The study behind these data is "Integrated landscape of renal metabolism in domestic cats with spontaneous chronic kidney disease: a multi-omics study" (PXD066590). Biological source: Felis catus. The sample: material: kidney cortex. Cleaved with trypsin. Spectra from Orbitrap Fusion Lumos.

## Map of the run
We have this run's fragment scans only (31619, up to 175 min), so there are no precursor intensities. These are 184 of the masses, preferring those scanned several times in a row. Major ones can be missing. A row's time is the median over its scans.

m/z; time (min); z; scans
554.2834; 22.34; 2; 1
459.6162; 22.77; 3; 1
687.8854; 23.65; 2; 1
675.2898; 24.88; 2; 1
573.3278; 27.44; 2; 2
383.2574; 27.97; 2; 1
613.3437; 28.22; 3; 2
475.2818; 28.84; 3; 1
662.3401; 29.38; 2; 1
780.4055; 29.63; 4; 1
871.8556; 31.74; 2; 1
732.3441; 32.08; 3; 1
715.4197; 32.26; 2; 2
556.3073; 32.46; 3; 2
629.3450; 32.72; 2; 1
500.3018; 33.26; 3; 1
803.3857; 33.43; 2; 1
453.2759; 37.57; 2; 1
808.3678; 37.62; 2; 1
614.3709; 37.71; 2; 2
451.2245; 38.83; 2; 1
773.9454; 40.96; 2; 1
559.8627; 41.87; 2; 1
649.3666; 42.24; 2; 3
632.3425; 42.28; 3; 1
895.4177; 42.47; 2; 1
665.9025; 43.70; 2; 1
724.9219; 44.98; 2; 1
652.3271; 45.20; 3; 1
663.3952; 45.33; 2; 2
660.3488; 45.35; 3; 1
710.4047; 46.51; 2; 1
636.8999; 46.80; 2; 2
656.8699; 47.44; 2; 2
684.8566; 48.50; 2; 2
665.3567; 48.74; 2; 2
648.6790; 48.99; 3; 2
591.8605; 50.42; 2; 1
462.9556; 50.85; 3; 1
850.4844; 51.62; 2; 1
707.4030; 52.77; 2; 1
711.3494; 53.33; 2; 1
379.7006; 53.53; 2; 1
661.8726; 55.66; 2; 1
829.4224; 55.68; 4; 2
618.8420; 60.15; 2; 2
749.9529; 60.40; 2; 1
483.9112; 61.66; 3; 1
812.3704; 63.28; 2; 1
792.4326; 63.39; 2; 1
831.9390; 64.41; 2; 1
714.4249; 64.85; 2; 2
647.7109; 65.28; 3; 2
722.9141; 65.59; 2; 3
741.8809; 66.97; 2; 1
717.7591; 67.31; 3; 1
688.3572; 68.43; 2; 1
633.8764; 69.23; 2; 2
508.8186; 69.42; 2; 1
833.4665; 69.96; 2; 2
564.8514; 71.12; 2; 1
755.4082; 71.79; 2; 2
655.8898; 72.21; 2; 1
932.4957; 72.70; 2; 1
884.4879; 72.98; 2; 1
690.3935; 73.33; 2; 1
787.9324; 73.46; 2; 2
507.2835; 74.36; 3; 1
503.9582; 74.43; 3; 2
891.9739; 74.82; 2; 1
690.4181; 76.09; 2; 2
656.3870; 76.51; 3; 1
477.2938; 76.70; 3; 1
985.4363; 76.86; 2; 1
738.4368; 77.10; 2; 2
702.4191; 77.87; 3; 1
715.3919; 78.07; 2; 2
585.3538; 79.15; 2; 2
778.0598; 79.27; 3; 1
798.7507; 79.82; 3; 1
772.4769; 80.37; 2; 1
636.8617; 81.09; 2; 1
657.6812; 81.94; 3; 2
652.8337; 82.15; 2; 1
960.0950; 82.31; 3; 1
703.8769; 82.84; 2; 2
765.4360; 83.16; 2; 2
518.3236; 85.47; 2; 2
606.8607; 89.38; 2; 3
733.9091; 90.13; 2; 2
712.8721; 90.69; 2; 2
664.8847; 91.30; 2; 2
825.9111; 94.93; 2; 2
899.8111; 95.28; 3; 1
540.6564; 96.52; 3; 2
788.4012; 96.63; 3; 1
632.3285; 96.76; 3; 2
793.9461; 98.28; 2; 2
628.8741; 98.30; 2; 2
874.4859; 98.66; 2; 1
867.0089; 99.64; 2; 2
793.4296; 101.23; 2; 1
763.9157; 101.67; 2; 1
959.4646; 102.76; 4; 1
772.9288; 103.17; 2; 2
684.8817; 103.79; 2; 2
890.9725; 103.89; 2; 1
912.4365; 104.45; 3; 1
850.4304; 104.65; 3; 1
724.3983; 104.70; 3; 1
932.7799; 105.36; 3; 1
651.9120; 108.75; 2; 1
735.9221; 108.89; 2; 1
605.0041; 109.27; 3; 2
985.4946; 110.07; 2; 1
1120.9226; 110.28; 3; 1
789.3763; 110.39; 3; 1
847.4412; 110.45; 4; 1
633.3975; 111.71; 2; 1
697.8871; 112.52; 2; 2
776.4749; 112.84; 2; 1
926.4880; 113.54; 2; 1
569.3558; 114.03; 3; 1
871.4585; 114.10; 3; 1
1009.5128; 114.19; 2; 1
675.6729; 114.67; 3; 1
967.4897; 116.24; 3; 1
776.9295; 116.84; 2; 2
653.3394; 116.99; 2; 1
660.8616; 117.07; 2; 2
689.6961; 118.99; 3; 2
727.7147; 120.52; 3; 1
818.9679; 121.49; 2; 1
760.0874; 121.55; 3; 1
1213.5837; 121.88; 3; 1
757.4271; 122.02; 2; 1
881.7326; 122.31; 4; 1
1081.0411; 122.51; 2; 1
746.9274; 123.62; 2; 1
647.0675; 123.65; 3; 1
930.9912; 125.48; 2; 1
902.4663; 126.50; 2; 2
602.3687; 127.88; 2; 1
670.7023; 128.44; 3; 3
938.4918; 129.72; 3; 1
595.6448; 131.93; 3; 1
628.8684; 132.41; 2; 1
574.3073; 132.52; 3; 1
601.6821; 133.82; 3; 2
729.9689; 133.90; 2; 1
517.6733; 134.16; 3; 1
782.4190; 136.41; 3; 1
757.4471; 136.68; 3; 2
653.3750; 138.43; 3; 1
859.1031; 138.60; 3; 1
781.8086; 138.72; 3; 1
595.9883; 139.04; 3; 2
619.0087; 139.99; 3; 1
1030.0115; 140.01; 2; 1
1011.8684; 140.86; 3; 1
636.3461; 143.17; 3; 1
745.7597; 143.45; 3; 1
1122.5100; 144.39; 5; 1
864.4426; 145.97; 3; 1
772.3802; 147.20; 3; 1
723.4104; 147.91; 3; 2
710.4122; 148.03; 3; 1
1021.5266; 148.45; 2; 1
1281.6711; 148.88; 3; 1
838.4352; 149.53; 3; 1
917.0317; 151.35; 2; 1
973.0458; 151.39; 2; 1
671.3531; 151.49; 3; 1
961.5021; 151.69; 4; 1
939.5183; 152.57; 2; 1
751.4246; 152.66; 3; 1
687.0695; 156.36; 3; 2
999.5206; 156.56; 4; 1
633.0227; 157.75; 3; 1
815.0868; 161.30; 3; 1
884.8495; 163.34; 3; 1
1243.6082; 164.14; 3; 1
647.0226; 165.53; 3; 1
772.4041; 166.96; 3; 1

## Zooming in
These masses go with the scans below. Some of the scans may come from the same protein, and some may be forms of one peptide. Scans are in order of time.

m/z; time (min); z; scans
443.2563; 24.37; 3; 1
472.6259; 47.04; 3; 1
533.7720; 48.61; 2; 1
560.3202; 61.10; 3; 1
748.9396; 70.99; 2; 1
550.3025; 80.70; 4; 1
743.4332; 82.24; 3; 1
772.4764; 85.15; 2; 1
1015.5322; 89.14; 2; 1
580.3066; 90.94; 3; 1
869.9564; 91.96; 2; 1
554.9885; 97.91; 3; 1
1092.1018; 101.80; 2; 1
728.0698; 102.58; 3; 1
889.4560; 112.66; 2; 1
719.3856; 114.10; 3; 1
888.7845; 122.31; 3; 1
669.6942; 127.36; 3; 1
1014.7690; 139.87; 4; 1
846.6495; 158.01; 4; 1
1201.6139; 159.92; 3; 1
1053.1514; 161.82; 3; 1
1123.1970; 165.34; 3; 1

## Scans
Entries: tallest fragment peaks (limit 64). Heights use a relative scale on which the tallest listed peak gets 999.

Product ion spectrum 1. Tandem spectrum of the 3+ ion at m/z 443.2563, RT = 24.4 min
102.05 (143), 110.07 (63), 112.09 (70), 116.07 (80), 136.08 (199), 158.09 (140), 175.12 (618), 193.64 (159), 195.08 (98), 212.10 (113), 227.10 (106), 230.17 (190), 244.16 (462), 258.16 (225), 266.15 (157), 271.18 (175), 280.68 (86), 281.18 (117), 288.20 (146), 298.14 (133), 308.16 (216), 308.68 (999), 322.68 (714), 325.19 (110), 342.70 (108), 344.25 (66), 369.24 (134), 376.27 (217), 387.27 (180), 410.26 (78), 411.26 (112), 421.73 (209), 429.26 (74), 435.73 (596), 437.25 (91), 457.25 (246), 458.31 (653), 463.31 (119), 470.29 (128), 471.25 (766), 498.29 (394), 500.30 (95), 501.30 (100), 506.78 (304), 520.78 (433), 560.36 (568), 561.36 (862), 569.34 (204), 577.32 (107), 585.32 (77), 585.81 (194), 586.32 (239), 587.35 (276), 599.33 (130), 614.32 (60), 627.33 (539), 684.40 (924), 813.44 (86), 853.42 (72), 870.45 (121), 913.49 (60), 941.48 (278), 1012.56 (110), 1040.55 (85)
Assignment: (+229.16)-REEPEAVLR (0.99)
Peak assignments:
- 102.05: immonium E
- 112.09: immonium R-NH3
- 158.09: y_1-NH3
- 175.12: y_1
- 193.64: b_1²⁺
- 227.10: internal EP
- 230.17: intact tag
- 258.16: b_2²⁺
- 271.18: y_2-NH3
- 288.20: y_2
- 298.14: internal PEA
- 322.68: b_3²⁺
- 342.70: y_6²⁺
- 387.27: y_3
- 435.73: b_5²⁺
- 437.25: p-H2O³⁺
- 458.31: y_4
- 471.25: b_6²⁺
- 498.29: b_2-NH3
- 520.78: b_7²⁺
- 569.34: y_5-H2O
- 577.32: b_8²⁺
- 587.35: y_5
- 627.33: b_3-NH3
- 684.40: y_6
- 813.44: y_7
- 853.42: b_5-NH3
- 870.45: b_5
- 913.49: a_6
- 941.48: b_6
- 1012.56: a_7
- 1040.55: b_7

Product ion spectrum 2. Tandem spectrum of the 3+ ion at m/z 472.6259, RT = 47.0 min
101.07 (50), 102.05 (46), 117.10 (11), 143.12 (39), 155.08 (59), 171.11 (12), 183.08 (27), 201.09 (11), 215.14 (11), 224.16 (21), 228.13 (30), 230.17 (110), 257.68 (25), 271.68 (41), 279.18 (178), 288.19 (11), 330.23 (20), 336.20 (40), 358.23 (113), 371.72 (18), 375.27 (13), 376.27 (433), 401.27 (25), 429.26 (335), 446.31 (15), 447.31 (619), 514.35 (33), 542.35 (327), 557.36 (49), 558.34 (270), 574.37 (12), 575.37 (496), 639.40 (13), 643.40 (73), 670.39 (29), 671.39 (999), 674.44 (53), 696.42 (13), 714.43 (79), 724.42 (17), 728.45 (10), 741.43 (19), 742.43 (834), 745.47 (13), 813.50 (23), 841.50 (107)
Assignment: (+229.16)-QALEAVQAK(+229.16) (0.99)
Peak assignments:
- 101.07: immonium Q
- 102.05: immonium E
- 143.12: internal AV-CO
- 171.11: internal AV
- 183.08: internal EA-H2O
- 201.09: internal EA
- 224.16: y_2²⁺
- 228.13: internal VQ
- 230.17: intact tag
- 288.19: y_3²⁺
- 330.23: a_1
- 358.23: b_1
- 376.27: y_1
- 401.27: a_2
- 429.26: b_2
- 447.31: y_2
- 514.35: a_3
- 542.35: b_3
- 557.36: y_3-H2O
- 558.34: y_3-NH3
- 575.37: y_3
- 643.40: a_4
- 671.39: b_4
- 674.44: y_4
- 714.43: a_5
- 724.42: b_5-H2O
- 728.45: y_5-NH3
- 742.43: b_5
- 745.47: y_5
- 813.50: a_6
- 841.50: b_6

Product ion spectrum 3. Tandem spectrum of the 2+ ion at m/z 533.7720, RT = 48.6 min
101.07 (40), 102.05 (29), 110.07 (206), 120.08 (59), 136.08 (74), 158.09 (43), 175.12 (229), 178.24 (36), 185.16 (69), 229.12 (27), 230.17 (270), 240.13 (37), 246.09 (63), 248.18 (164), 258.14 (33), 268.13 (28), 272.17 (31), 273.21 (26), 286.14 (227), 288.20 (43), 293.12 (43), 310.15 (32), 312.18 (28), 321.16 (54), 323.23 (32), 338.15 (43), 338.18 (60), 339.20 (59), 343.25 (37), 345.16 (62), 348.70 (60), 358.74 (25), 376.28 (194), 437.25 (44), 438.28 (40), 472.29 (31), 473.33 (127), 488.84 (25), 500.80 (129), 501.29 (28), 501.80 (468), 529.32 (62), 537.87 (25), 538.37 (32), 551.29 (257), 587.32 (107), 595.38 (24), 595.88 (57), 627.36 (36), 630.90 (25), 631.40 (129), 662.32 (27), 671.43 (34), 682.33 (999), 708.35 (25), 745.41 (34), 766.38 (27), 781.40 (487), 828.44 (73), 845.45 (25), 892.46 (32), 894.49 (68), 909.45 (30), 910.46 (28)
Assignment: GDLVMNVYR (0.99)
Peak assignments:
- 136.08: immonium Y
- 158.09: y_1-NH3
- 175.12: y_1
- 229.12: internal DL
- 246.09: internal MN
- 258.14: a_3
- 268.13: b_3-H2O
- 286.14: b_3
- 321.16: y_2-NH3
- 338.18: y_2
- 345.16: internal VMN
- 437.25: y_3
- 551.29: y_4
- 682.33: y_5
- 781.40: y_6
- 894.49: y_7

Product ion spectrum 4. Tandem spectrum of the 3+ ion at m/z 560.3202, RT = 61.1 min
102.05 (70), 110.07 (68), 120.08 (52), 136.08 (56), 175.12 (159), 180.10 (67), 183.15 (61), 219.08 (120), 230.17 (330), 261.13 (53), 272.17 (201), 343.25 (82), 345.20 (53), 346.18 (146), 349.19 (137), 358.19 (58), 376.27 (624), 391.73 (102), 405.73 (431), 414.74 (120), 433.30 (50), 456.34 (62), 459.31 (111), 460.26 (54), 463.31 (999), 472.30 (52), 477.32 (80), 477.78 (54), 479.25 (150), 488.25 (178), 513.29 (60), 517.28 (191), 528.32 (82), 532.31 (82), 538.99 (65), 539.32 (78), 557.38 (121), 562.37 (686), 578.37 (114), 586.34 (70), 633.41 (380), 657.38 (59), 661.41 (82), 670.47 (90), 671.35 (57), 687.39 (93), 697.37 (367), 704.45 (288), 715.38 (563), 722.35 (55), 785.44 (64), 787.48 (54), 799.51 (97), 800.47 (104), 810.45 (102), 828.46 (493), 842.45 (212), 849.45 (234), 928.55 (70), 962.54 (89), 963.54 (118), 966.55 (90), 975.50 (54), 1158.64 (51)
Assignment: (+229.16)-ETGPTLM(+15.99)AAVSK(+229.16) (0.99)
Peak assignments:
- 102.05: immonium E
- 219.08: internal M(+15.99)A
- 230.17: intact tag
- 261.13: internal LM(+15.99)
- 376.27: y_1
- 460.26: b_2
- 463.31: y_2
- 517.28: b_3
- 538.99: p-CH4SO³⁺
- 539.32: p-CH4SO³⁺ isotope
- 562.37: y_3
- 633.41: y_4
- 687.39: a_5
- 697.37: b_5-H2O
- 704.45: y_5
- 715.38: b_5
- 787.48: y_6-CH4SO
- 800.47: a_6
- 810.45: b_6-H2O
- 828.46: b_6
- 975.50: b_7

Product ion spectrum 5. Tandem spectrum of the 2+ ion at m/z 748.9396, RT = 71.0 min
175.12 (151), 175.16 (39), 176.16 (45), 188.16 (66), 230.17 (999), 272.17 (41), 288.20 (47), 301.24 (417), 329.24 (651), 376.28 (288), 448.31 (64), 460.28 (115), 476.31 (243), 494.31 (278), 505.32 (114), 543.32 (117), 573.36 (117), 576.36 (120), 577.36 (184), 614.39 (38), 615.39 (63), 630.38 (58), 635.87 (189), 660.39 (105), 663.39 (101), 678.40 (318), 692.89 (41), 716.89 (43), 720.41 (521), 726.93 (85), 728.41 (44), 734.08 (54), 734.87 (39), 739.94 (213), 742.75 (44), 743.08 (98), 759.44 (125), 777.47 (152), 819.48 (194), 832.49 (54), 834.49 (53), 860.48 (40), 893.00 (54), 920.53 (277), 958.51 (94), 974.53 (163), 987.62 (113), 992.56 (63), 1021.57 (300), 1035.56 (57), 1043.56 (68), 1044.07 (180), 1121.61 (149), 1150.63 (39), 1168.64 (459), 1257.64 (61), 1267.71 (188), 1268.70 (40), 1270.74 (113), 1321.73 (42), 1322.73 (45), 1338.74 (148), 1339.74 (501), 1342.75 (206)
Assignment: (+229.16)-VFTTVGSAEK(+229.16) (0.99)
Peak assignments:
- 230.17: intact tag
- 301.24: a_1
- 329.24: b_1
- 376.28: y_1
- 448.31: a_2
- 476.31: b_2
- 505.32: y_2
- 576.36: y_3
- 577.36: b_3
- 660.39: b_4-H2O
- 663.39: y_4
- 678.40: b_4
- 720.41: y_5
- 739.94: p-H2O²⁺
- 777.47: b_5
- 819.48: y_6
- 834.49: b_6
- 920.53: y_7
- 992.56: b_8
- 1021.57: y_8
- 1121.61: b_9
- 1150.63: y_9-H2O
- 1168.64: y_9

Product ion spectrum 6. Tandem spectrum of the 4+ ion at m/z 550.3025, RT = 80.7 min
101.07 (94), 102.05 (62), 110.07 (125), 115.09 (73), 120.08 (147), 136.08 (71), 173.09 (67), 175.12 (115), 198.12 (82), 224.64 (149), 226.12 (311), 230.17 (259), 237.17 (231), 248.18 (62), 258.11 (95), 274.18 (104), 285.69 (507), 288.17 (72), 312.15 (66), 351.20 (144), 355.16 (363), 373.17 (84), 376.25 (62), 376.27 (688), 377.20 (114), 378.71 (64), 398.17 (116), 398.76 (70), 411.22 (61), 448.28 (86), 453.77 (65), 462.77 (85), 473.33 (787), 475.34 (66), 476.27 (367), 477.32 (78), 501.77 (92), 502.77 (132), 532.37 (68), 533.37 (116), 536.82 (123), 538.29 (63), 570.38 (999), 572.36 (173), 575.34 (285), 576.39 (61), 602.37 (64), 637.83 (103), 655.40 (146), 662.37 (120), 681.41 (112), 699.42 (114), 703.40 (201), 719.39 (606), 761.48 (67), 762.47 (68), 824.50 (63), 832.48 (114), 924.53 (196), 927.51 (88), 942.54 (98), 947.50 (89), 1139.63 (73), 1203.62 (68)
Assignment: (+229.16)-M(+15.99)VVSGLDGAQAPQEPPK(+229.16) (0.99)
Peak assignments:
- 101.07: immonium Q
- 102.05: immonium E
- 198.12: internal PQ-CO
- 226.12: internal PQ
- 230.17: intact tag
- 237.17: y_2²⁺
- 258.11: internal QE
- 285.69: y_3²⁺
- 355.16: internal PQE
- 373.17: internal SGLD
- 376.27: y_1
- 377.20: b_1
- 448.28: a_2
- 453.77: y_6-H2O²⁺
- 462.77: y_6²⁺
- 473.33: y_2
- 476.27: b_2
- 570.38: y_3
- 575.34: b_3
- 655.40: b_5-CH4SO
- 662.37: b_4
- 681.41: y_4-H2O
- 699.42: y_4
- 719.39: b_5
- 832.48: b_6
- 924.53: y_6
- 947.50: b_7
- 1139.63: b_10-CH4SO
- 1203.62: b_10

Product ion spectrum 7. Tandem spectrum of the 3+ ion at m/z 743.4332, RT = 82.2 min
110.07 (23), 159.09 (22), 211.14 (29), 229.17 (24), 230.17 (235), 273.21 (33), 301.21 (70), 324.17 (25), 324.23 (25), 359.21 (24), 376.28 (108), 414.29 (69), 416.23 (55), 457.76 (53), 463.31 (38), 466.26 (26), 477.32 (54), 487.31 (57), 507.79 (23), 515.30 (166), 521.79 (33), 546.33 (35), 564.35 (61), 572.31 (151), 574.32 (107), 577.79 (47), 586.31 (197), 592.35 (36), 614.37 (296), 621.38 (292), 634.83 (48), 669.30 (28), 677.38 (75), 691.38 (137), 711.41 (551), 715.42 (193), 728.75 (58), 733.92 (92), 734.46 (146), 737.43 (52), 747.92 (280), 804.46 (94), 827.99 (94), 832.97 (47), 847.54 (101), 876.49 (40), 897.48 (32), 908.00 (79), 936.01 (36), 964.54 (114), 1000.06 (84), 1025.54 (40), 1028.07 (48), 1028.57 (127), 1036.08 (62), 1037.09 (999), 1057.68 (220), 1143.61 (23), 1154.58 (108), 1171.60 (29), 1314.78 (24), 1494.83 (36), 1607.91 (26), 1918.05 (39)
Assignment: (+229.16)-ALC(+57.02)PSRQEPLLIGSTK(+229.16) (0.99)
Peak assignments:
- 211.14: internal PL
- 230.17: intact tag
- 273.21: a_1
- 301.21: b_1
- 324.23: internal PLL
- 376.28: y_1
- 414.29: b_2
- 457.76: b_6²⁺
- 477.32: y_2
- 521.79: b_7²⁺
- 546.33: a_3
- 564.35: y_3
- 574.32: b_3
- 577.79: b_8-NH3²⁺
- 586.31: b_8²⁺
- 621.38: y_4
- 634.83: b_9²⁺
- 691.38: b_10²⁺
- 734.46: y_5
- 737.43: p-H2O³⁺
- 747.92: b_11²⁺
- 804.46: b_12²⁺
- 827.99: y_13²⁺
- 832.97: b_13²⁺
- 847.54: y_6
- 876.49: b_14²⁺
- 897.48: b_6-NH3
- 908.00: y_14²⁺
- 964.54: y_15²⁺
- 1025.54: b_7-NH3
- 1057.68: y_8
- 1143.61: a_8
- 1154.58: b_8-NH3
- 1171.60: b_8
- 1314.78: y_10
- 1494.83: b_11
- 1607.91: b_12

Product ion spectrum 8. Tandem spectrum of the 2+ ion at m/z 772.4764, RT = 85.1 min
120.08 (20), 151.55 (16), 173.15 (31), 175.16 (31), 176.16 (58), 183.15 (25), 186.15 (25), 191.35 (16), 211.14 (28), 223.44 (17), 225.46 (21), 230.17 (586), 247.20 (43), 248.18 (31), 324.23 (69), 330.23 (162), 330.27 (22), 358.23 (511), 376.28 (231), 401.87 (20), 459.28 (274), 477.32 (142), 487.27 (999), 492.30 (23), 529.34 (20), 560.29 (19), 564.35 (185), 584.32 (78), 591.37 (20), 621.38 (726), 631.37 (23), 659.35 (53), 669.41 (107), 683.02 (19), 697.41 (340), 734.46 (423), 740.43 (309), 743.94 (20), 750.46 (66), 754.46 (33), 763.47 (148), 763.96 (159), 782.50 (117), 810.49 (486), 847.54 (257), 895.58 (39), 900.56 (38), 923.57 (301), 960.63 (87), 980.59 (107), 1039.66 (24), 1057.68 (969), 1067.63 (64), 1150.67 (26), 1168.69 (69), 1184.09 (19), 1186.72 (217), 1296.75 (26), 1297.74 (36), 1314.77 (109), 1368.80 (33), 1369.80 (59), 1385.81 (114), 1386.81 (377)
Compared with scan 7, this peptide measures about 684.34 Da lighter. Shared peaks include that scan's y_1, y_2, y_3, y_4, y_5, y_6 and y_8. Moved by the same mass: that scan's b_11 to 810.49 (b_5 here), b_12 to 923.57 (b_6 here).
Assignment: (+229.16)-QEPLLIGSTK(+229.16) (0.99)
Peak assignments:
- 183.15: internal PL-CO
- 211.14: internal PL
- 230.17: intact tag
- 324.23: internal PLL
- 330.23: a_1
- 358.23: b_1
- 376.28: y_1
- 459.28: a_2
- 477.32: y_2
- 487.27: b_2
- 529.34: y_8²⁺
- 564.35: y_3
- 584.32: b_3
- 621.38: y_4
- 669.41: a_4
- 697.41: b_4
- 734.46: y_5
- 763.47: p-H2O²⁺
- 763.96: p-NH3²⁺
- 782.50: a_5
- 810.49: b_5
- 847.54: y_6
- 895.58: a_6
- 923.57: b_6
- 960.63: y_7
- 980.59: b_7
- 1057.68: y_8
- 1067.63: b_8
- 1150.67: b_9-H2O
- 1186.72: y_9

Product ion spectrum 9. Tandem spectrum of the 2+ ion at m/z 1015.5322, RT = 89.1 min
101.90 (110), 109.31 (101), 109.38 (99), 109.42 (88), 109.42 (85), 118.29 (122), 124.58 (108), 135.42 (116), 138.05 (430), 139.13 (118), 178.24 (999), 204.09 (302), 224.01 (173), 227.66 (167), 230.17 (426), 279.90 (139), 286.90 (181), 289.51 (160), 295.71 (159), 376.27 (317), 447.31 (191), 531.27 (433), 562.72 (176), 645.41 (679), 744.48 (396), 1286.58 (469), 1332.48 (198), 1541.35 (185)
Assignment: (+229.16)-WDHSQTWDVPTAK(+229.16) picked at isotope +1 (0.90)
Peak assignments:
- 230.17: intact tag
- 376.27: y_1
- 447.31: y_2
- 531.27: b_2
- 645.41: y_4
- 744.48: y_5

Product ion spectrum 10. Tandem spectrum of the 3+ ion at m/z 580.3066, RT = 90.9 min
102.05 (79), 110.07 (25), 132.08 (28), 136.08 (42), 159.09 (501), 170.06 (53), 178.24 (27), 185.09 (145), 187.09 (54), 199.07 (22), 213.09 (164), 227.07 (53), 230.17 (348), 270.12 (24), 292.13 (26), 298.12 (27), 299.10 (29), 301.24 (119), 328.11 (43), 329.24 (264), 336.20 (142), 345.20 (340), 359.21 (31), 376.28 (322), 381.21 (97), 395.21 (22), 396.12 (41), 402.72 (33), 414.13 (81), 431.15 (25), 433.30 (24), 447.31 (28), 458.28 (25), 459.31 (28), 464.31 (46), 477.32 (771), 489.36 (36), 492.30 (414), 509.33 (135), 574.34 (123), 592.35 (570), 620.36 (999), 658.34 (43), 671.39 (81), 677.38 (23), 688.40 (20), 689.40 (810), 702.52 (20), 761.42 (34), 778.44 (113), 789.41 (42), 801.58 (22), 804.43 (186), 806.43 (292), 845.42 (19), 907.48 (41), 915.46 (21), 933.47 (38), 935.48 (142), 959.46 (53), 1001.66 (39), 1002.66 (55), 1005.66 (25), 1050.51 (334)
Assignment: (+229.16)-VYQWEDPDTK(+229.16) (0.99)
Peak assignments:
- 102.05: immonium E
- 136.08: immonium Y
- 159.09: immonium W
- 185.09: internal DP-CO
- 213.09: internal DP
- 230.17: intact tag
- 292.13: internal YQ
- 301.24: a_1
- 328.11: internal DPD
- 329.24: b_1
- 336.20: y_4-H2O²⁺
- 345.20: y_4²⁺
- 376.28: y_1
- 402.72: y_5²⁺
- 431.15: internal WED
- 459.31: y_2-H2O
- 464.31: a_2
- 477.32: y_2
- 492.30: b_2
- 574.34: y_3-H2O
- 592.35: y_3
- 620.36: b_3
- 671.39: y_4-H2O
- 689.40: y_4
- 778.44: a_4
- 789.41: b_4-NH3
- 804.43: y_5
- 806.43: b_4
- 907.48: a_5
- 915.46: y_6-H2O
- 933.47: y_6
- 935.48: b_5
- 1050.51: b_6

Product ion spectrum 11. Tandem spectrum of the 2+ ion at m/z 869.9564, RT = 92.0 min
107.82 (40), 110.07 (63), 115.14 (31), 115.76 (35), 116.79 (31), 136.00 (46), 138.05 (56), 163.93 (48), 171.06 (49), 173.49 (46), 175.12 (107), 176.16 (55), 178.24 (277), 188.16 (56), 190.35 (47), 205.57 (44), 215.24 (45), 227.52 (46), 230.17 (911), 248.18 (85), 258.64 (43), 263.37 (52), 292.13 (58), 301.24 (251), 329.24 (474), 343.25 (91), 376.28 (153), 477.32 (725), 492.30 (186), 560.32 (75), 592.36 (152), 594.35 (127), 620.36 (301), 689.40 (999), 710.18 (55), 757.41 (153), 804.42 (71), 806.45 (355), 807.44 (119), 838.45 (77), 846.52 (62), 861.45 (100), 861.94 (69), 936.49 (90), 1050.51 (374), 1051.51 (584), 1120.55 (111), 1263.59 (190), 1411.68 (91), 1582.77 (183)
Same neutral mass as scan 10, in a different charge state. Recurring here: that scan's b_1, b_2, b_3, b_6, y_1, y_2, y_4 and y_5.
Assignment: (+229.16)-VYQWEDPDTK(+229.16) (0.99)
Peak assignments:
- 230.17: intact tag
- 292.13: internal YQ
- 301.24: a_1
- 329.24: b_1
- 376.28: y_1
- 477.32: y_2
- 492.30: b_2
- 620.36: b_3
- 689.40: y_4
- 804.42: y_5
- 1050.51: b_6

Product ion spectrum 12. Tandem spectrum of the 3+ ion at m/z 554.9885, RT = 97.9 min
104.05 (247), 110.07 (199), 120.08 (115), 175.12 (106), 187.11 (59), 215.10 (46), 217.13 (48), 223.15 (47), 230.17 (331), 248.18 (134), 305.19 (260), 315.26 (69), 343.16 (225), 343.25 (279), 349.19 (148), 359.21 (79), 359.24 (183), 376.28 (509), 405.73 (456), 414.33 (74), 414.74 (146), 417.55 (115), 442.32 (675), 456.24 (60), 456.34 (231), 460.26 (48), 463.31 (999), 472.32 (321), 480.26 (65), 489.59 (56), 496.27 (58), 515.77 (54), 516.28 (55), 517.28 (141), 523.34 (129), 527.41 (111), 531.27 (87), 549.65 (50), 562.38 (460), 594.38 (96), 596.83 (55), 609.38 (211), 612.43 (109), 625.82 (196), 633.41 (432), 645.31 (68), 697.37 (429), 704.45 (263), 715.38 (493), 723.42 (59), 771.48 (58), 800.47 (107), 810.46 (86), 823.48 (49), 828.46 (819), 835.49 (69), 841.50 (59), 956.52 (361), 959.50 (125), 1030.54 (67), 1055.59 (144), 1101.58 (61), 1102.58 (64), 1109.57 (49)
Against scan 4, this peptide measures about 16.00 Da lighter. The peaks in common include scan 4's b_3, b_5, b_6, y_1, y_2, y_3, y_4 and y_5. Shifted by that mass: scan 4's b_7 to 959.50.
Assignment: (+229.16)-ETGPTLMAAVSK(+229.16) (0.99)
Peak assignments:
- 104.05: immonium M
- 187.11: internal VS
- 223.15: y_2-H2O²⁺
- 230.17: intact tag
- 359.21: b_1
- 376.28: y_1
- 460.26: b_2
- 463.31: y_2
- 517.28: b_3
- 562.38: y_3
- 633.41: y_4
- 697.37: b_5-H2O
- 704.45: y_5
- 715.38: b_5
- 800.47: a_6
- 810.46: b_6-H2O
- 828.46: b_6
- 835.49: y_6
- 959.50: b_7
- 1030.54: b_8
- 1101.58: b_9
- 1102.58: b_9 isotope
Probably mixed in: (+229.16)-LLVGNDDVHIIAR, 3+, precursor 555.33. Ions: y_1 175.12, y_3 359.24, b_2 456.34, y_4 472.32, y_5 609.38, b_4 612.43, y_7 823.48, b_6 841.50, b_7 956.52, b_8 1055.59, y_10 1109.57

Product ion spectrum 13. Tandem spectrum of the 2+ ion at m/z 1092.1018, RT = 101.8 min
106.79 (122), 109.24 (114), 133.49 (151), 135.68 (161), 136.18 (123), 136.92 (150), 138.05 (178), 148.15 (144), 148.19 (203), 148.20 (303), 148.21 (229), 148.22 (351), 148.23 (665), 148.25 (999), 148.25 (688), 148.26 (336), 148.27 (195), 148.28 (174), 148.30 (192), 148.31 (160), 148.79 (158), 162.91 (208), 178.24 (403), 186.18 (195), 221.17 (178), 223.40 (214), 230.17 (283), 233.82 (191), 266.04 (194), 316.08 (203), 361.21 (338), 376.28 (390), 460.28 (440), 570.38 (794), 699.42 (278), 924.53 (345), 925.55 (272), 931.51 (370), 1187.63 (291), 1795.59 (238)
Assignment: (+229.16)-MVVSGLDGAQAPQEPPK(+229.16) picked at isotope +1 (0.99)
Peak assignments:
- 230.17: intact tag
- 361.21: b_1
- 376.28: y_1
- 460.28: b_2
- 570.38: y_3
- 699.42: y_4
- 924.53: y_6
- 931.51: b_7
- 1187.63: b_10

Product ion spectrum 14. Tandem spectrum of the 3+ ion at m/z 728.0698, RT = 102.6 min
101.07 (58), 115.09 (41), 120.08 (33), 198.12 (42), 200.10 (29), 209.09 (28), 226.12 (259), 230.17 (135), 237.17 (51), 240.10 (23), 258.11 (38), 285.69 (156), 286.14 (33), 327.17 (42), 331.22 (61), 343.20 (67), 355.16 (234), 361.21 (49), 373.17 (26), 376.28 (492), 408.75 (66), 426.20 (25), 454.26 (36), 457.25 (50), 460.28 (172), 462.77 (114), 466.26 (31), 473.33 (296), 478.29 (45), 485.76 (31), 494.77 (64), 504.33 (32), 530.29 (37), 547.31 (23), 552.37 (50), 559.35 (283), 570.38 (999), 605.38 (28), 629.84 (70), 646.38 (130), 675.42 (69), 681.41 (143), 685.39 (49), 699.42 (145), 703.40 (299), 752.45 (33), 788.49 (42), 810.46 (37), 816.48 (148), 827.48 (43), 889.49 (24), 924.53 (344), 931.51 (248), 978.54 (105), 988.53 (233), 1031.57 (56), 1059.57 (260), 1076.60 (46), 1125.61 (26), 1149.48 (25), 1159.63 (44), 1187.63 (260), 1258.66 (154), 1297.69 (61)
Against scan 6, this peptide measures about 15.99 Da lighter. The peaks in common include that scan's y_1, y_2, y_2²⁺, y_3, y_3²⁺, y_4, y_6 and y_6²⁺. Shifted by that mass: that scan's b_1 to 361.21, b_2 to 460.28, b_3 to 559.35, b_4 to 646.38, b_5 to 703.40.
Assignment: (+229.16)-MVVSGLDGAQAPQEPPK(+229.16) (0.99)
Peak assignments:
- 101.07: immonium Q
- 198.12: internal PQ-CO
- 200.10: internal AQ
- 226.12: internal PQ
- 230.17: intact tag
- 237.17: y_2²⁺
- 240.10: internal QE-H2O
- 258.11: internal QE
- 285.69: y_3²⁺
- 286.14: internal GLD
- 343.20: internal VVSG
- 355.16: internal PQE
- 361.21: b_1
- 373.17: internal SGLD
- 376.28: y_1
- 426.20: internal APQE
- 454.26: y_6-NH3²⁺
- 460.28: b_2
- 462.77: y_6²⁺
- 473.33: y_2
- 552.37: y_3-H2O
- 559.35: b_3
- 570.38: y_3
- 646.38: b_4
- 681.41: y_4-H2O
- 685.39: b_5-H2O
- 699.42: y_4
- 703.40: b_5
- 788.49: a_6
- 810.46: y_5-NH3
- 816.48: b_6
- 827.48: y_5
- 924.53: y_6
- 931.51: b_7
- 978.54: y_7-NH3
- 988.53: b_8
- 1031.57: a_9
- 1059.57: b_9
- 1159.63: a_10
- 1187.63: b_10
- 1258.66: b_11

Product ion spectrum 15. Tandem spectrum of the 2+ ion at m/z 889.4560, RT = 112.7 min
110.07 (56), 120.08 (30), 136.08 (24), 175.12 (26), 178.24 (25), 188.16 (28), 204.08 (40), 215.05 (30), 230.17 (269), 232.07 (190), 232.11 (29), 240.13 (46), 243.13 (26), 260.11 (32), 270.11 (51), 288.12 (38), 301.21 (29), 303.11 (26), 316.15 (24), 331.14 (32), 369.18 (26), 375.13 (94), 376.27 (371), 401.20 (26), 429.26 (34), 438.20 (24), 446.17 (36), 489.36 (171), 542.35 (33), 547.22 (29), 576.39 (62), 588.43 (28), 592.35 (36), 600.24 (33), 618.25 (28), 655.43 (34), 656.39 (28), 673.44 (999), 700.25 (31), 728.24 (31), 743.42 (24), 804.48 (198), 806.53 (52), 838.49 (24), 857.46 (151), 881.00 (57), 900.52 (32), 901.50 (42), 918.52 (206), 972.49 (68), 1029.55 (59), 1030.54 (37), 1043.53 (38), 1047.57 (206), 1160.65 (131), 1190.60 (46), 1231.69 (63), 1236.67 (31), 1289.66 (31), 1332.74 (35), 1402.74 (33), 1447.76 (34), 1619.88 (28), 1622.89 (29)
Assignment: AC(+57.02)VDTALENMPSLK(+229.16) (0.99)
Peak assignments:
- 204.08: a_2
- 230.17: intact tag
- 232.07: b_2
- 232.11: internal C(+57.02)V-CO
- 243.13: internal LE
- 260.11: internal C(+57.02)V
- 270.11: internal DTA-H2O
- 288.12: internal DTA
- 316.15: internal VDT
- 331.14: b_3
- 375.13: internal C(+57.02)VD
- 376.27: y_1
- 401.20: internal DTAL
- 446.17: b_4
- 489.36: y_2
- 547.22: b_5
- 576.39: y_3
- 600.24: b_6-H2O
- 618.25: b_6
- 655.43: y_4-H2O
- 673.44: y_4
- 804.48: y_5
- 900.52: y_6-H2O
- 901.50: y_6-NH3
- 918.52: y_6
- 1029.55: y_7-H2O
- 1030.54: y_7-NH3
- 1047.57: y_7
- 1160.65: y_8
- 1231.69: y_9
- 1332.74: y_10
- 1447.76: y_11

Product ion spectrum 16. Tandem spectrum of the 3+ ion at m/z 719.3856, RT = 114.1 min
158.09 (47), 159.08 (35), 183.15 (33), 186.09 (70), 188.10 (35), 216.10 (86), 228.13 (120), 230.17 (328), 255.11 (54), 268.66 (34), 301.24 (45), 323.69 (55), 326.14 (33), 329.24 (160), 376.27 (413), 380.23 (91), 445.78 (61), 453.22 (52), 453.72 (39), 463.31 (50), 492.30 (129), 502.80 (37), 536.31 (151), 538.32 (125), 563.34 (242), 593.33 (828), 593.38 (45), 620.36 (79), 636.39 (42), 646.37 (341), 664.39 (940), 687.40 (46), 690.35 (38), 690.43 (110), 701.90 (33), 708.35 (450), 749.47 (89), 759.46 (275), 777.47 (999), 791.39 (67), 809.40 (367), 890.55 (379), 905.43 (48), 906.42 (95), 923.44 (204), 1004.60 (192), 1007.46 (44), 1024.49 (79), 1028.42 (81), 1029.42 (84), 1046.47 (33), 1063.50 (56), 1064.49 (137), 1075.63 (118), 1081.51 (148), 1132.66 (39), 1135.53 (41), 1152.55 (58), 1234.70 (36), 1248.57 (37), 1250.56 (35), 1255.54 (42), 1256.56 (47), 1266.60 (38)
Assignment: (+229.16)-VYATILNAGTNTDGC(+57.02)K(+229.16) (0.99)
Peak assignments:
- 158.09: internal NA-CO
- 159.08: internal GT
- 186.09: internal NA
- 188.10: internal TN-CO
- 216.10: internal TN
- 228.13: internal LN
- 230.17: intact tag
- 268.66: y_2²⁺
- 301.24: a_1
- 329.24: b_1
- 376.27: y_1
- 453.22: y_6-H2O²⁺
- 453.72: y_6-NH3²⁺
- 492.30: b_2
- 536.31: y_2
- 563.34: b_3
- 593.33: y_3
- 636.39: a_4
- 646.37: b_4-H2O
- 664.39: b_4
- 690.35: y_11²⁺
- 708.35: y_4
- 749.47: a_5
- 759.46: b_5-H2O
- 777.47: b_5
- 791.39: y_5-H2O
- 809.40: y_5
- 890.55: b_6
- 905.43: y_6-H2O
- 906.42: y_6-NH3
- 923.44: y_6
- 1004.60: b_7
- 1007.46: y_7-NH3
- 1024.49: y_7
- 1063.50: y_8-H2O
- 1064.49: y_8-NH3
- 1075.63: b_8
- 1081.51: y_8
- 1132.66: b_9
- 1152.55: y_9
- 1248.57: y_10-H2O
- 1266.60: y_10

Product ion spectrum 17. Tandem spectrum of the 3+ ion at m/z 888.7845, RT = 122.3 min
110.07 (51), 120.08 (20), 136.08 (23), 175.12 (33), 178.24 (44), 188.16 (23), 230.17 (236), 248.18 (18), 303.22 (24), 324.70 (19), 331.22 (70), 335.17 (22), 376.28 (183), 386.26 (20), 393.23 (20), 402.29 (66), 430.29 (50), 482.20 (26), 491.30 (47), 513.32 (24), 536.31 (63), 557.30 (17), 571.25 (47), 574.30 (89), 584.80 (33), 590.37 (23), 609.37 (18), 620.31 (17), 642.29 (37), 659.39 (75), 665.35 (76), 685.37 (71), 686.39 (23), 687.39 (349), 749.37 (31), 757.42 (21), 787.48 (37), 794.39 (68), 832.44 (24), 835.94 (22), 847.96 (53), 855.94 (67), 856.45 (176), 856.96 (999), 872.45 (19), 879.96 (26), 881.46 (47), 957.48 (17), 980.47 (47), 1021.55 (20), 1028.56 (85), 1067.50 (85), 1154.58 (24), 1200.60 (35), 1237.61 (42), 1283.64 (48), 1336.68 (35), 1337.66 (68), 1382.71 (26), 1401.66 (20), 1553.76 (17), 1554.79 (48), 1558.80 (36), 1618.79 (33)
Assignment: (+229.16)-ETNIPPGTM(+15.99)AAVGLSWEEC(+57.02)K(+229.16) (0.98)
Peak assignments:
- 230.17: intact tag
- 331.22: a_1
- 376.28: y_1
- 536.31: y_2
- 571.25: internal PPGTM(+15.99)A
- 574.30: b_3
- 659.39: a_4
- 665.35: y_3
- 687.39: b_4
- 794.39: y_4
- 980.47: y_5
- 1021.55: b_8-H2O
- 1067.50: y_6
- 1237.61: y_8
- 1336.68: y_9

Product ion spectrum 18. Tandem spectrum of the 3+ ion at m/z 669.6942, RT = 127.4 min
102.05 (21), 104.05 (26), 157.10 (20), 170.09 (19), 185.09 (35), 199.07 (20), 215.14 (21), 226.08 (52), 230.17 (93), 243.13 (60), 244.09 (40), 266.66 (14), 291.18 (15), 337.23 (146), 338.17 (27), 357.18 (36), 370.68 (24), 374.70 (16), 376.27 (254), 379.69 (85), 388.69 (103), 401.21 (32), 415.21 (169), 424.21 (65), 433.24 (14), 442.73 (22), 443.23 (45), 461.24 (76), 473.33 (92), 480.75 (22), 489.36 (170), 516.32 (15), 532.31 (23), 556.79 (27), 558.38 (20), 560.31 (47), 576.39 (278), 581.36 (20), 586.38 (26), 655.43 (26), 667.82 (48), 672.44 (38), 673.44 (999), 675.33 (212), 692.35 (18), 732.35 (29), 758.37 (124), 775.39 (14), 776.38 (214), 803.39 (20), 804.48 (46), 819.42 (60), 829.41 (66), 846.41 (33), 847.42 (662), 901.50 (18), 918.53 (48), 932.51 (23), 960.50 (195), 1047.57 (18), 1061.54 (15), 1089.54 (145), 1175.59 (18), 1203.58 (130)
Compared with scan 15, this peptide measures about 229.16 Da heavier. The peaks in common include scan 15's y_1, y_2, y_3, y_4, y_5, y_6 and y_7. Shifted by that mass: that scan's b_2 to 461.24, b_3 to 560.31, b_4 to 675.33, b_5 to 776.38, b_6 to 847.42.
Assignment: (+229.16)-AC(+57.02)VDTALENMPSLK(+229.16) (0.99)
Peak assignments:
- 102.05: immonium E
- 104.05: immonium M
- 157.10: internal PS-CO
- 185.09: internal PS
- 215.14: internal LE-CO
- 226.08: internal EN-H2O
- 230.17: intact tag
- 243.13: internal LE
- 244.09: internal EN
- 337.23: y_4²⁺
- 357.18: internal LEN
- 376.27: y_1
- 433.24: a_2
- 443.23: b_2-H2O
- 461.24: b_2
- 489.36: y_2
- 532.31: a_3
- 558.38: y_3-H2O
- 560.31: b_3
- 576.39: y_3
- 655.43: y_4-H2O
- 673.44: y_4
- 675.33: b_4
- 758.37: b_5-H2O
- 776.38: b_5
- 804.48: y_5
- 819.42: a_6
- 829.41: b_6-H2O
- 847.42: b_6
- 901.50: y_6-NH3
- 918.53: y_6
- 932.51: a_7
- 960.50: b_7
- 1047.57: y_7
- 1061.54: a_8
- 1089.54: b_8
- 1175.59: a_9
- 1203.58: b_9

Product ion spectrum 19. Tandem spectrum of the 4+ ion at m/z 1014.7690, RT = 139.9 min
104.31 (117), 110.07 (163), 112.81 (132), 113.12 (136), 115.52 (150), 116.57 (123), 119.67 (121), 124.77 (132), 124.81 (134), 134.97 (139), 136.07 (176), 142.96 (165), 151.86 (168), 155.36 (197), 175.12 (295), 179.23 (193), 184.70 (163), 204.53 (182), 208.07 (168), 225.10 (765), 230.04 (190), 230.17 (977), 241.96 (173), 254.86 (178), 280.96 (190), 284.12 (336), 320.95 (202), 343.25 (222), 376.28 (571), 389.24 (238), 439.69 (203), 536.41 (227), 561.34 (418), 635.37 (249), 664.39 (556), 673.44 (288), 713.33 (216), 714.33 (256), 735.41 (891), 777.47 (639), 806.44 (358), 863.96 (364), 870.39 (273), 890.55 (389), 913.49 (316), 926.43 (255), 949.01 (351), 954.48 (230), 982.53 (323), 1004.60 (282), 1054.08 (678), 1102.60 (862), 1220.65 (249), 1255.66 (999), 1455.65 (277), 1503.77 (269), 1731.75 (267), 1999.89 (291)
Assignment: (+229.16)-VYATILNAGTN(+0.98)TDGC(+57.02)K(+229.16)EQGVTFPSGEVQEQLIR picked at isotope +1 (0.40) / (+229.16)-VYATILNAGTNTDGC(+57.02)K(+229.16)EQGVTFPSGEVQEQLIR picked at isotope +2 (0.10) / (+229.16)-VYATILNAGTNTDGC(+57.02)K(+229.16)EQ(+0.98)GVTFPSGEVQEQLIR picked at isotope +1 (0.10)
The extra dalton could be deamidation or an isotope peak.
Peak assignments, assuming the first:
- 136.07: immonium Y
- 175.12: y_1
- 230.17: intact tag
- 664.39: b_4
- 777.47: b_5
- 890.55: b_6
- 1004.60: b_7
- 1255.66: y_11
- 1503.77: y_13

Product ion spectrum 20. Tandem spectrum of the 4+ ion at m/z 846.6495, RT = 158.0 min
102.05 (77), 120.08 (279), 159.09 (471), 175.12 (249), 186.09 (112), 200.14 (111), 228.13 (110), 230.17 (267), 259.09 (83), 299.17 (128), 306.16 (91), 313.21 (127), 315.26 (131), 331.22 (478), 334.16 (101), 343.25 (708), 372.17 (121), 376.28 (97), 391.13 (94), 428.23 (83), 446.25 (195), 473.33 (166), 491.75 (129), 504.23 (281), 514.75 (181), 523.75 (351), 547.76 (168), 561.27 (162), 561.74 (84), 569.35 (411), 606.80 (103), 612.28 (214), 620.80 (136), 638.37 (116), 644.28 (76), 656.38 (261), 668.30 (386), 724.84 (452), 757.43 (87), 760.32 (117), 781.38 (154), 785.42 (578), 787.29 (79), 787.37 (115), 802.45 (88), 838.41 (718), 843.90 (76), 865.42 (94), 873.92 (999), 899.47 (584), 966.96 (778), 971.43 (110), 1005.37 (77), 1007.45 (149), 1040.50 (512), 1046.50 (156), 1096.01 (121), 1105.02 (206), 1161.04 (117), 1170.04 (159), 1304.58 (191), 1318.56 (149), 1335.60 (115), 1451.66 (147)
Assignment: (+229.16)-LPESENM(+15.99)EEFWANLIGGVDMVTDDDRR (0.99)
Peak assignments:
- 102.05: immonium E
- 120.08: immonium F
- 159.09: immonium W
- 175.12: y_1
- 186.09: internal AN
- 200.14: internal NL-CO
- 228.13: internal NL
- 230.17: intact tag
- 259.09: internal EE
- 299.17: internal ANL
- 306.16: internal FW-CO
- 313.21: y_2-H2O
- 315.26: a_1
- 331.22: y_2
- 334.16: internal FW
- 343.25: b_1
- 372.17: internal WAN
- 391.13: internal ENM(+15.99)
- 428.23: y_3-H2O
- 446.25: y_3
- 504.23: y_8²⁺
- 561.27: y_4
- 561.74: y_9²⁺
- 569.35: b_3
- 638.37: b_4-H2O
- 656.38: b_4
- 668.30: y_12²⁺
- 724.84: y_13²⁺
- 757.43: a_5
- 760.32: y_6-NH3
- 781.38: y_14²⁺
- 785.42: b_5
- 838.41: y_15²⁺
- 865.42: y_16-NH3²⁺
- 873.92: y_16²⁺
- 899.47: b_6
- 966.96: y_17²⁺
- 1007.45: y_8
- 1040.50: y_18²⁺
- 1046.50: b_7
- 1096.01: y_19-H2O²⁺
- 1105.02: y_19²⁺
- 1161.04: y_20-NH3²⁺
- 1304.58: b_9
- 1318.56: y_12-NH3
- 1335.60: y_12
- 1451.66: b_10

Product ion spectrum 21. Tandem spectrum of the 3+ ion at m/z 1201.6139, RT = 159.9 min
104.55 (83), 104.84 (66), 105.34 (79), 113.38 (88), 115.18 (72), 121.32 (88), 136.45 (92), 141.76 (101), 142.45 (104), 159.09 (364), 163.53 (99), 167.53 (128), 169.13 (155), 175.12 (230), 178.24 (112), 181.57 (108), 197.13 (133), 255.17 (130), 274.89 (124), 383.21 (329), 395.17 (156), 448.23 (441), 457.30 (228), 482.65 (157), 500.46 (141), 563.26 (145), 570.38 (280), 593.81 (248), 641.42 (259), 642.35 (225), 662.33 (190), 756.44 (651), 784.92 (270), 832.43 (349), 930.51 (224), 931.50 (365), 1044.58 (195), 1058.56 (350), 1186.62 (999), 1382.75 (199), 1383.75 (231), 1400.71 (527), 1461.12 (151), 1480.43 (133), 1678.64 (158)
Assignment: (+229.16)-NILADSSQQPVWLTATSC(+57.02)PDSGIVGLVN(+0.98)C(+57.02)LR picked at isotope +1 (0.90)
Peak assignments:
- 159.09: immonium W
- 169.13: internal PV-CO
- 175.12: y_1
- 197.13: internal PV
- 383.21: internal PVW
- 448.23: y_3
- 457.30: b_2
- 563.26: y_4
- 570.38: b_3
- 641.42: b_4
- 662.33: y_5
- 756.44: b_5
- 832.43: y_7
- 930.51: b_7
- 931.50: y_8
- 1044.58: y_9
- 1058.56: b_8
- 1186.62: b_9
- 1382.75: b_11
- 1383.75: b_11 isotope
- 1400.71: y_13

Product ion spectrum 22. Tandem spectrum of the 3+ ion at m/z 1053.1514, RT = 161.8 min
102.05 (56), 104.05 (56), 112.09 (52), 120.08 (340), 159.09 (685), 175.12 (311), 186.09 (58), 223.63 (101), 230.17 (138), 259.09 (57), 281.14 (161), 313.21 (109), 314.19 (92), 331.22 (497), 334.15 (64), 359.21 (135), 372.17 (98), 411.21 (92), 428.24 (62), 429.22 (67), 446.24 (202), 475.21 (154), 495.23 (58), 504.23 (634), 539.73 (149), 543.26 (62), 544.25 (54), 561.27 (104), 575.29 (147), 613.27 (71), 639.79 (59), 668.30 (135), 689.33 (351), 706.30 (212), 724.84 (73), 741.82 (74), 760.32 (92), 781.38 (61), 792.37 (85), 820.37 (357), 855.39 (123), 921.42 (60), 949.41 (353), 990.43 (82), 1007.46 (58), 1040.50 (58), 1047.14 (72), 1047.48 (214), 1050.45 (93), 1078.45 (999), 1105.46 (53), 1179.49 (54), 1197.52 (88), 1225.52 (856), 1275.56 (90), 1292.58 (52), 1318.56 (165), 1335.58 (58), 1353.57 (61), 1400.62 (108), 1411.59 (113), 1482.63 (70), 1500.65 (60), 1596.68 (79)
Relative to scan 20, this peptide measures about 226.14 Da lighter. The peaks in common include scan 20's y_4, y_8, y_8²⁺, y_12, y_12²⁺, y_13²⁺, y_14²⁺ and y_18²⁺. Moved by the same mass: scan 20's b_7 to 820.37 (b_5 here), b_9 to 1078.45 (b_7 here), b_10 to 1225.52 (b_8 here).
Assignment: (+229.16)-ESENMEEFWANLIGGVDMVTDDDRR (0.99)
Peak assignments:
- 102.05: immonium E
- 104.05: immonium M
- 112.09: immonium R-NH3
- 120.08: immonium F
- 159.09: immonium W
- 175.12: y_1
- 186.09: internal AN
- 223.63: y_3²⁺
- 230.17: intact tag
- 259.09: internal EE
- 281.14: y_4²⁺
- 313.21: y_2-H2O
- 314.19: y_2-NH3
- 331.22: y_2
- 334.15: internal FW
- 359.21: b_1
- 372.17: internal WAN
- 428.24: b_2-H2O
- 429.22: y_3-NH3
- 446.24: b_2
- 495.23: y_8-H2O²⁺
- 504.23: y_8²⁺
- 543.26: y_4-H2O
- 544.25: y_4-NH3
- 561.27: y_4
- 575.29: b_3
- 639.79: y_11²⁺
- 668.30: y_12²⁺
- 689.33: b_4
- 724.84: y_13²⁺
- 760.32: y_6-NH3
- 781.38: y_14²⁺
- 792.37: a_5
- 820.37: b_5
- 921.42: a_6
- 949.41: b_6
- 990.43: y_8-NH3
- 1007.46: y_8
- 1040.50: y_18²⁺
- 1047.14: p-H2O³⁺
- 1047.48: p-NH3³⁺
- 1050.45: a_7
- 1078.45: b_7
- 1105.46: y_9-NH3
- 1197.52: a_8
- 1225.52: b_8
- 1318.56: y_12-NH3
- 1335.58: y_12
- 1411.59: b_9
- 1482.63: b_10
- 1596.68: b_11

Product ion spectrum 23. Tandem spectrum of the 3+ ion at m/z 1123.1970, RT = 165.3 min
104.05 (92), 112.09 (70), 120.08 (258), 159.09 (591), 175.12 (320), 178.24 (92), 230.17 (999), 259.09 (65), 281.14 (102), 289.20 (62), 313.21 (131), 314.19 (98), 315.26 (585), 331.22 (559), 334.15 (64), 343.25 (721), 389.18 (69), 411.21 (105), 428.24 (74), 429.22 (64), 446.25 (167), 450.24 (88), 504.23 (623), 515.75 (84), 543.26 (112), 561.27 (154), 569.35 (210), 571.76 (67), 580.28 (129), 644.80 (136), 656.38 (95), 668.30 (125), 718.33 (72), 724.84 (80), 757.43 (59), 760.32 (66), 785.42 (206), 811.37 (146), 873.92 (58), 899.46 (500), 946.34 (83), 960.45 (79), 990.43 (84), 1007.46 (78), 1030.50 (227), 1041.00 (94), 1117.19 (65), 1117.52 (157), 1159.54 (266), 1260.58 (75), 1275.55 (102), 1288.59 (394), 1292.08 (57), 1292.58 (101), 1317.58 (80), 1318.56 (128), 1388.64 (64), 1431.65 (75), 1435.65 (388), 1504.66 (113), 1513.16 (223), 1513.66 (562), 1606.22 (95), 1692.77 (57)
Compared with scan 20, this peptide measures about 16.00 Da lighter. Recurring here: that scan's y_2, y_3, y_4, y_8, y_8²⁺, y_12²⁺, y_13²⁺ and y_16²⁺. Moved by the same mass: that scan's b_7 to 1030.50, b_9 to 1288.59, b_10 to 1435.65.
Assignment: (+229.16)-LPESENMEEFWANLIGGVDMVTDDDRR (0.99)
Peak assignments:
- 104.05: immonium M
- 112.09: immonium R-NH3
- 120.08: immonium F
- 159.09: immonium W
- 175.12: y_1
- 230.17: intact tag
- 259.09: internal EE
- 281.14: y_4²⁺
- 313.21: y_2-H2O
- 314.19: y_2-NH3
- 315.26: a_1
- 331.22: y_2
- 334.15: internal FW
- 343.25: b_1
- 389.18: y_6²⁺
- 428.24: y_3-H2O
- 429.22: y_3-NH3
- 446.25: y_3
- 504.23: y_8²⁺
- 543.26: y_4-H2O
- 561.27: y_4
- 569.35: b_3
- 656.38: b_4
- 668.30: y_12²⁺
- 724.84: y_13²⁺
- 757.43: a_5
- 760.32: y_6-NH3
- 785.42: b_5
- 873.92: y_16²⁺
- 899.46: b_6
- 990.43: y_8-NH3
- 1007.46: y_8
- 1030.50: b_7
- 1117.19: p-H2O³⁺
- 1117.52: p-NH3³⁺
- 1159.54: b_8
- 1288.59: b_9
- 1292.08: y_22²⁺
- 1292.58: y_22²⁺ isotope
- 1317.58: y_12-H2O
- 1318.56: y_12-NH3
- 1431.65: y_13-NH3
- 1435.65: b_10
- 1504.66: y_26-NH3²⁺
- 1513.16: y_26²⁺
- 1513.66: y_26²⁺ isotope
- 1692.77: b_12

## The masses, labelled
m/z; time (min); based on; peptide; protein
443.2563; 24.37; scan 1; (+229.16)-REEPEAVLR; FASN
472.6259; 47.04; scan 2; (+229.16)-QALEAVQAK(+229.16); FASN
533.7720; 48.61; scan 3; GDLVMNVYR; FASN
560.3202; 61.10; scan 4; (+229.16)-ETGPTLM(+15.99)AAVSK(+229.16); FASN
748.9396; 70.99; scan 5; (+229.16)-VFTTVGSAEK(+229.16); FASN
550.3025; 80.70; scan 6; (+229.16)-M(+15.99)VVSGLDGAQAPQEPPK(+229.16); FASN
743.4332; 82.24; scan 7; (+229.16)-ALC(+57.02)PSRQEPLLIGSTK(+229.16); FASN
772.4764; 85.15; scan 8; (+229.16)-QEPLLIGSTK(+229.16); FASN
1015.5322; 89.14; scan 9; (+229.16)-WDHSQTWDVPTAK(+229.16) picked at isotope +1; FASN
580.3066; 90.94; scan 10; (+229.16)-VYQWEDPDTK(+229.16); FASN
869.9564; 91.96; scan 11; (+229.16)-VYQWEDPDTK(+229.16); FASN
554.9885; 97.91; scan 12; (+229.16)-ETGPTLMAAVSK(+229.16); FASN
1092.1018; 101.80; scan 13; (+229.16)-MVVSGLDGAQAPQEPPK(+229.16) picked at isotope +1; FASN
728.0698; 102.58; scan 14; (+229.16)-MVVSGLDGAQAPQEPPK(+229.16); FASN
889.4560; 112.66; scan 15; AC(+57.02)VDTALENMPSLK(+229.16); FASN
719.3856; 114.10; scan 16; (+229.16)-VYATILNAGTNTDGC(+57.02)K(+229.16); FASN
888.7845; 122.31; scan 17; (+229.16)-ETNIPPGTM(+15.99)AAVGLSWEEC(+57.02)K(+229.16); FASN
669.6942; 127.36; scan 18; (+229.16)-AC(+57.02)VDTALENMPSLK(+229.16); FASN
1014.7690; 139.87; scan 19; (+229.16)-VYATILNAGTN(+0.98)TDGC(+57.02)K(+229.16)EQGVTFPSGEVQEQLIR picked at isotope +1 (only a guess); FASN, if the peptide is right
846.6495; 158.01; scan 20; (+229.16)-LPESENM(+15.99)EEFWANLIGGVDMVTDDDRR; FASN
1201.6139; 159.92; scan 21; (+229.16)-NILADSSQQPVWLTATSC(+57.02)PDSGIVGLVN(+0.98)C(+57.02)LR picked at isotope +1; FASN
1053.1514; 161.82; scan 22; (+229.16)-ESENMEEFWANLIGGVDMVTDDDRR; FASN
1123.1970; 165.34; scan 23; (+229.16)-LPESENMEEFWANLIGGVDMVTDDDRR; FASN

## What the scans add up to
- Scans 1, 2, 3, 4, 5, 6, 7, 8, 9, 10, 11, 12, 13, 14, 15, 16, 17, 18, 20, 21, 22 and 23: 16 peptides of Fatty acid synthase (FASN, A0ABI7YDG3). These scans cover residues 166-192, 395-410, 464-479, 765-784, 989-1001, 1112-1121, 1314-1330, 1381-1394, 1433-1441, 1586-1616, 1654-1662, 1850-1859 and 2013-2033 of its 2668 residues. Scan 19 may belong here too.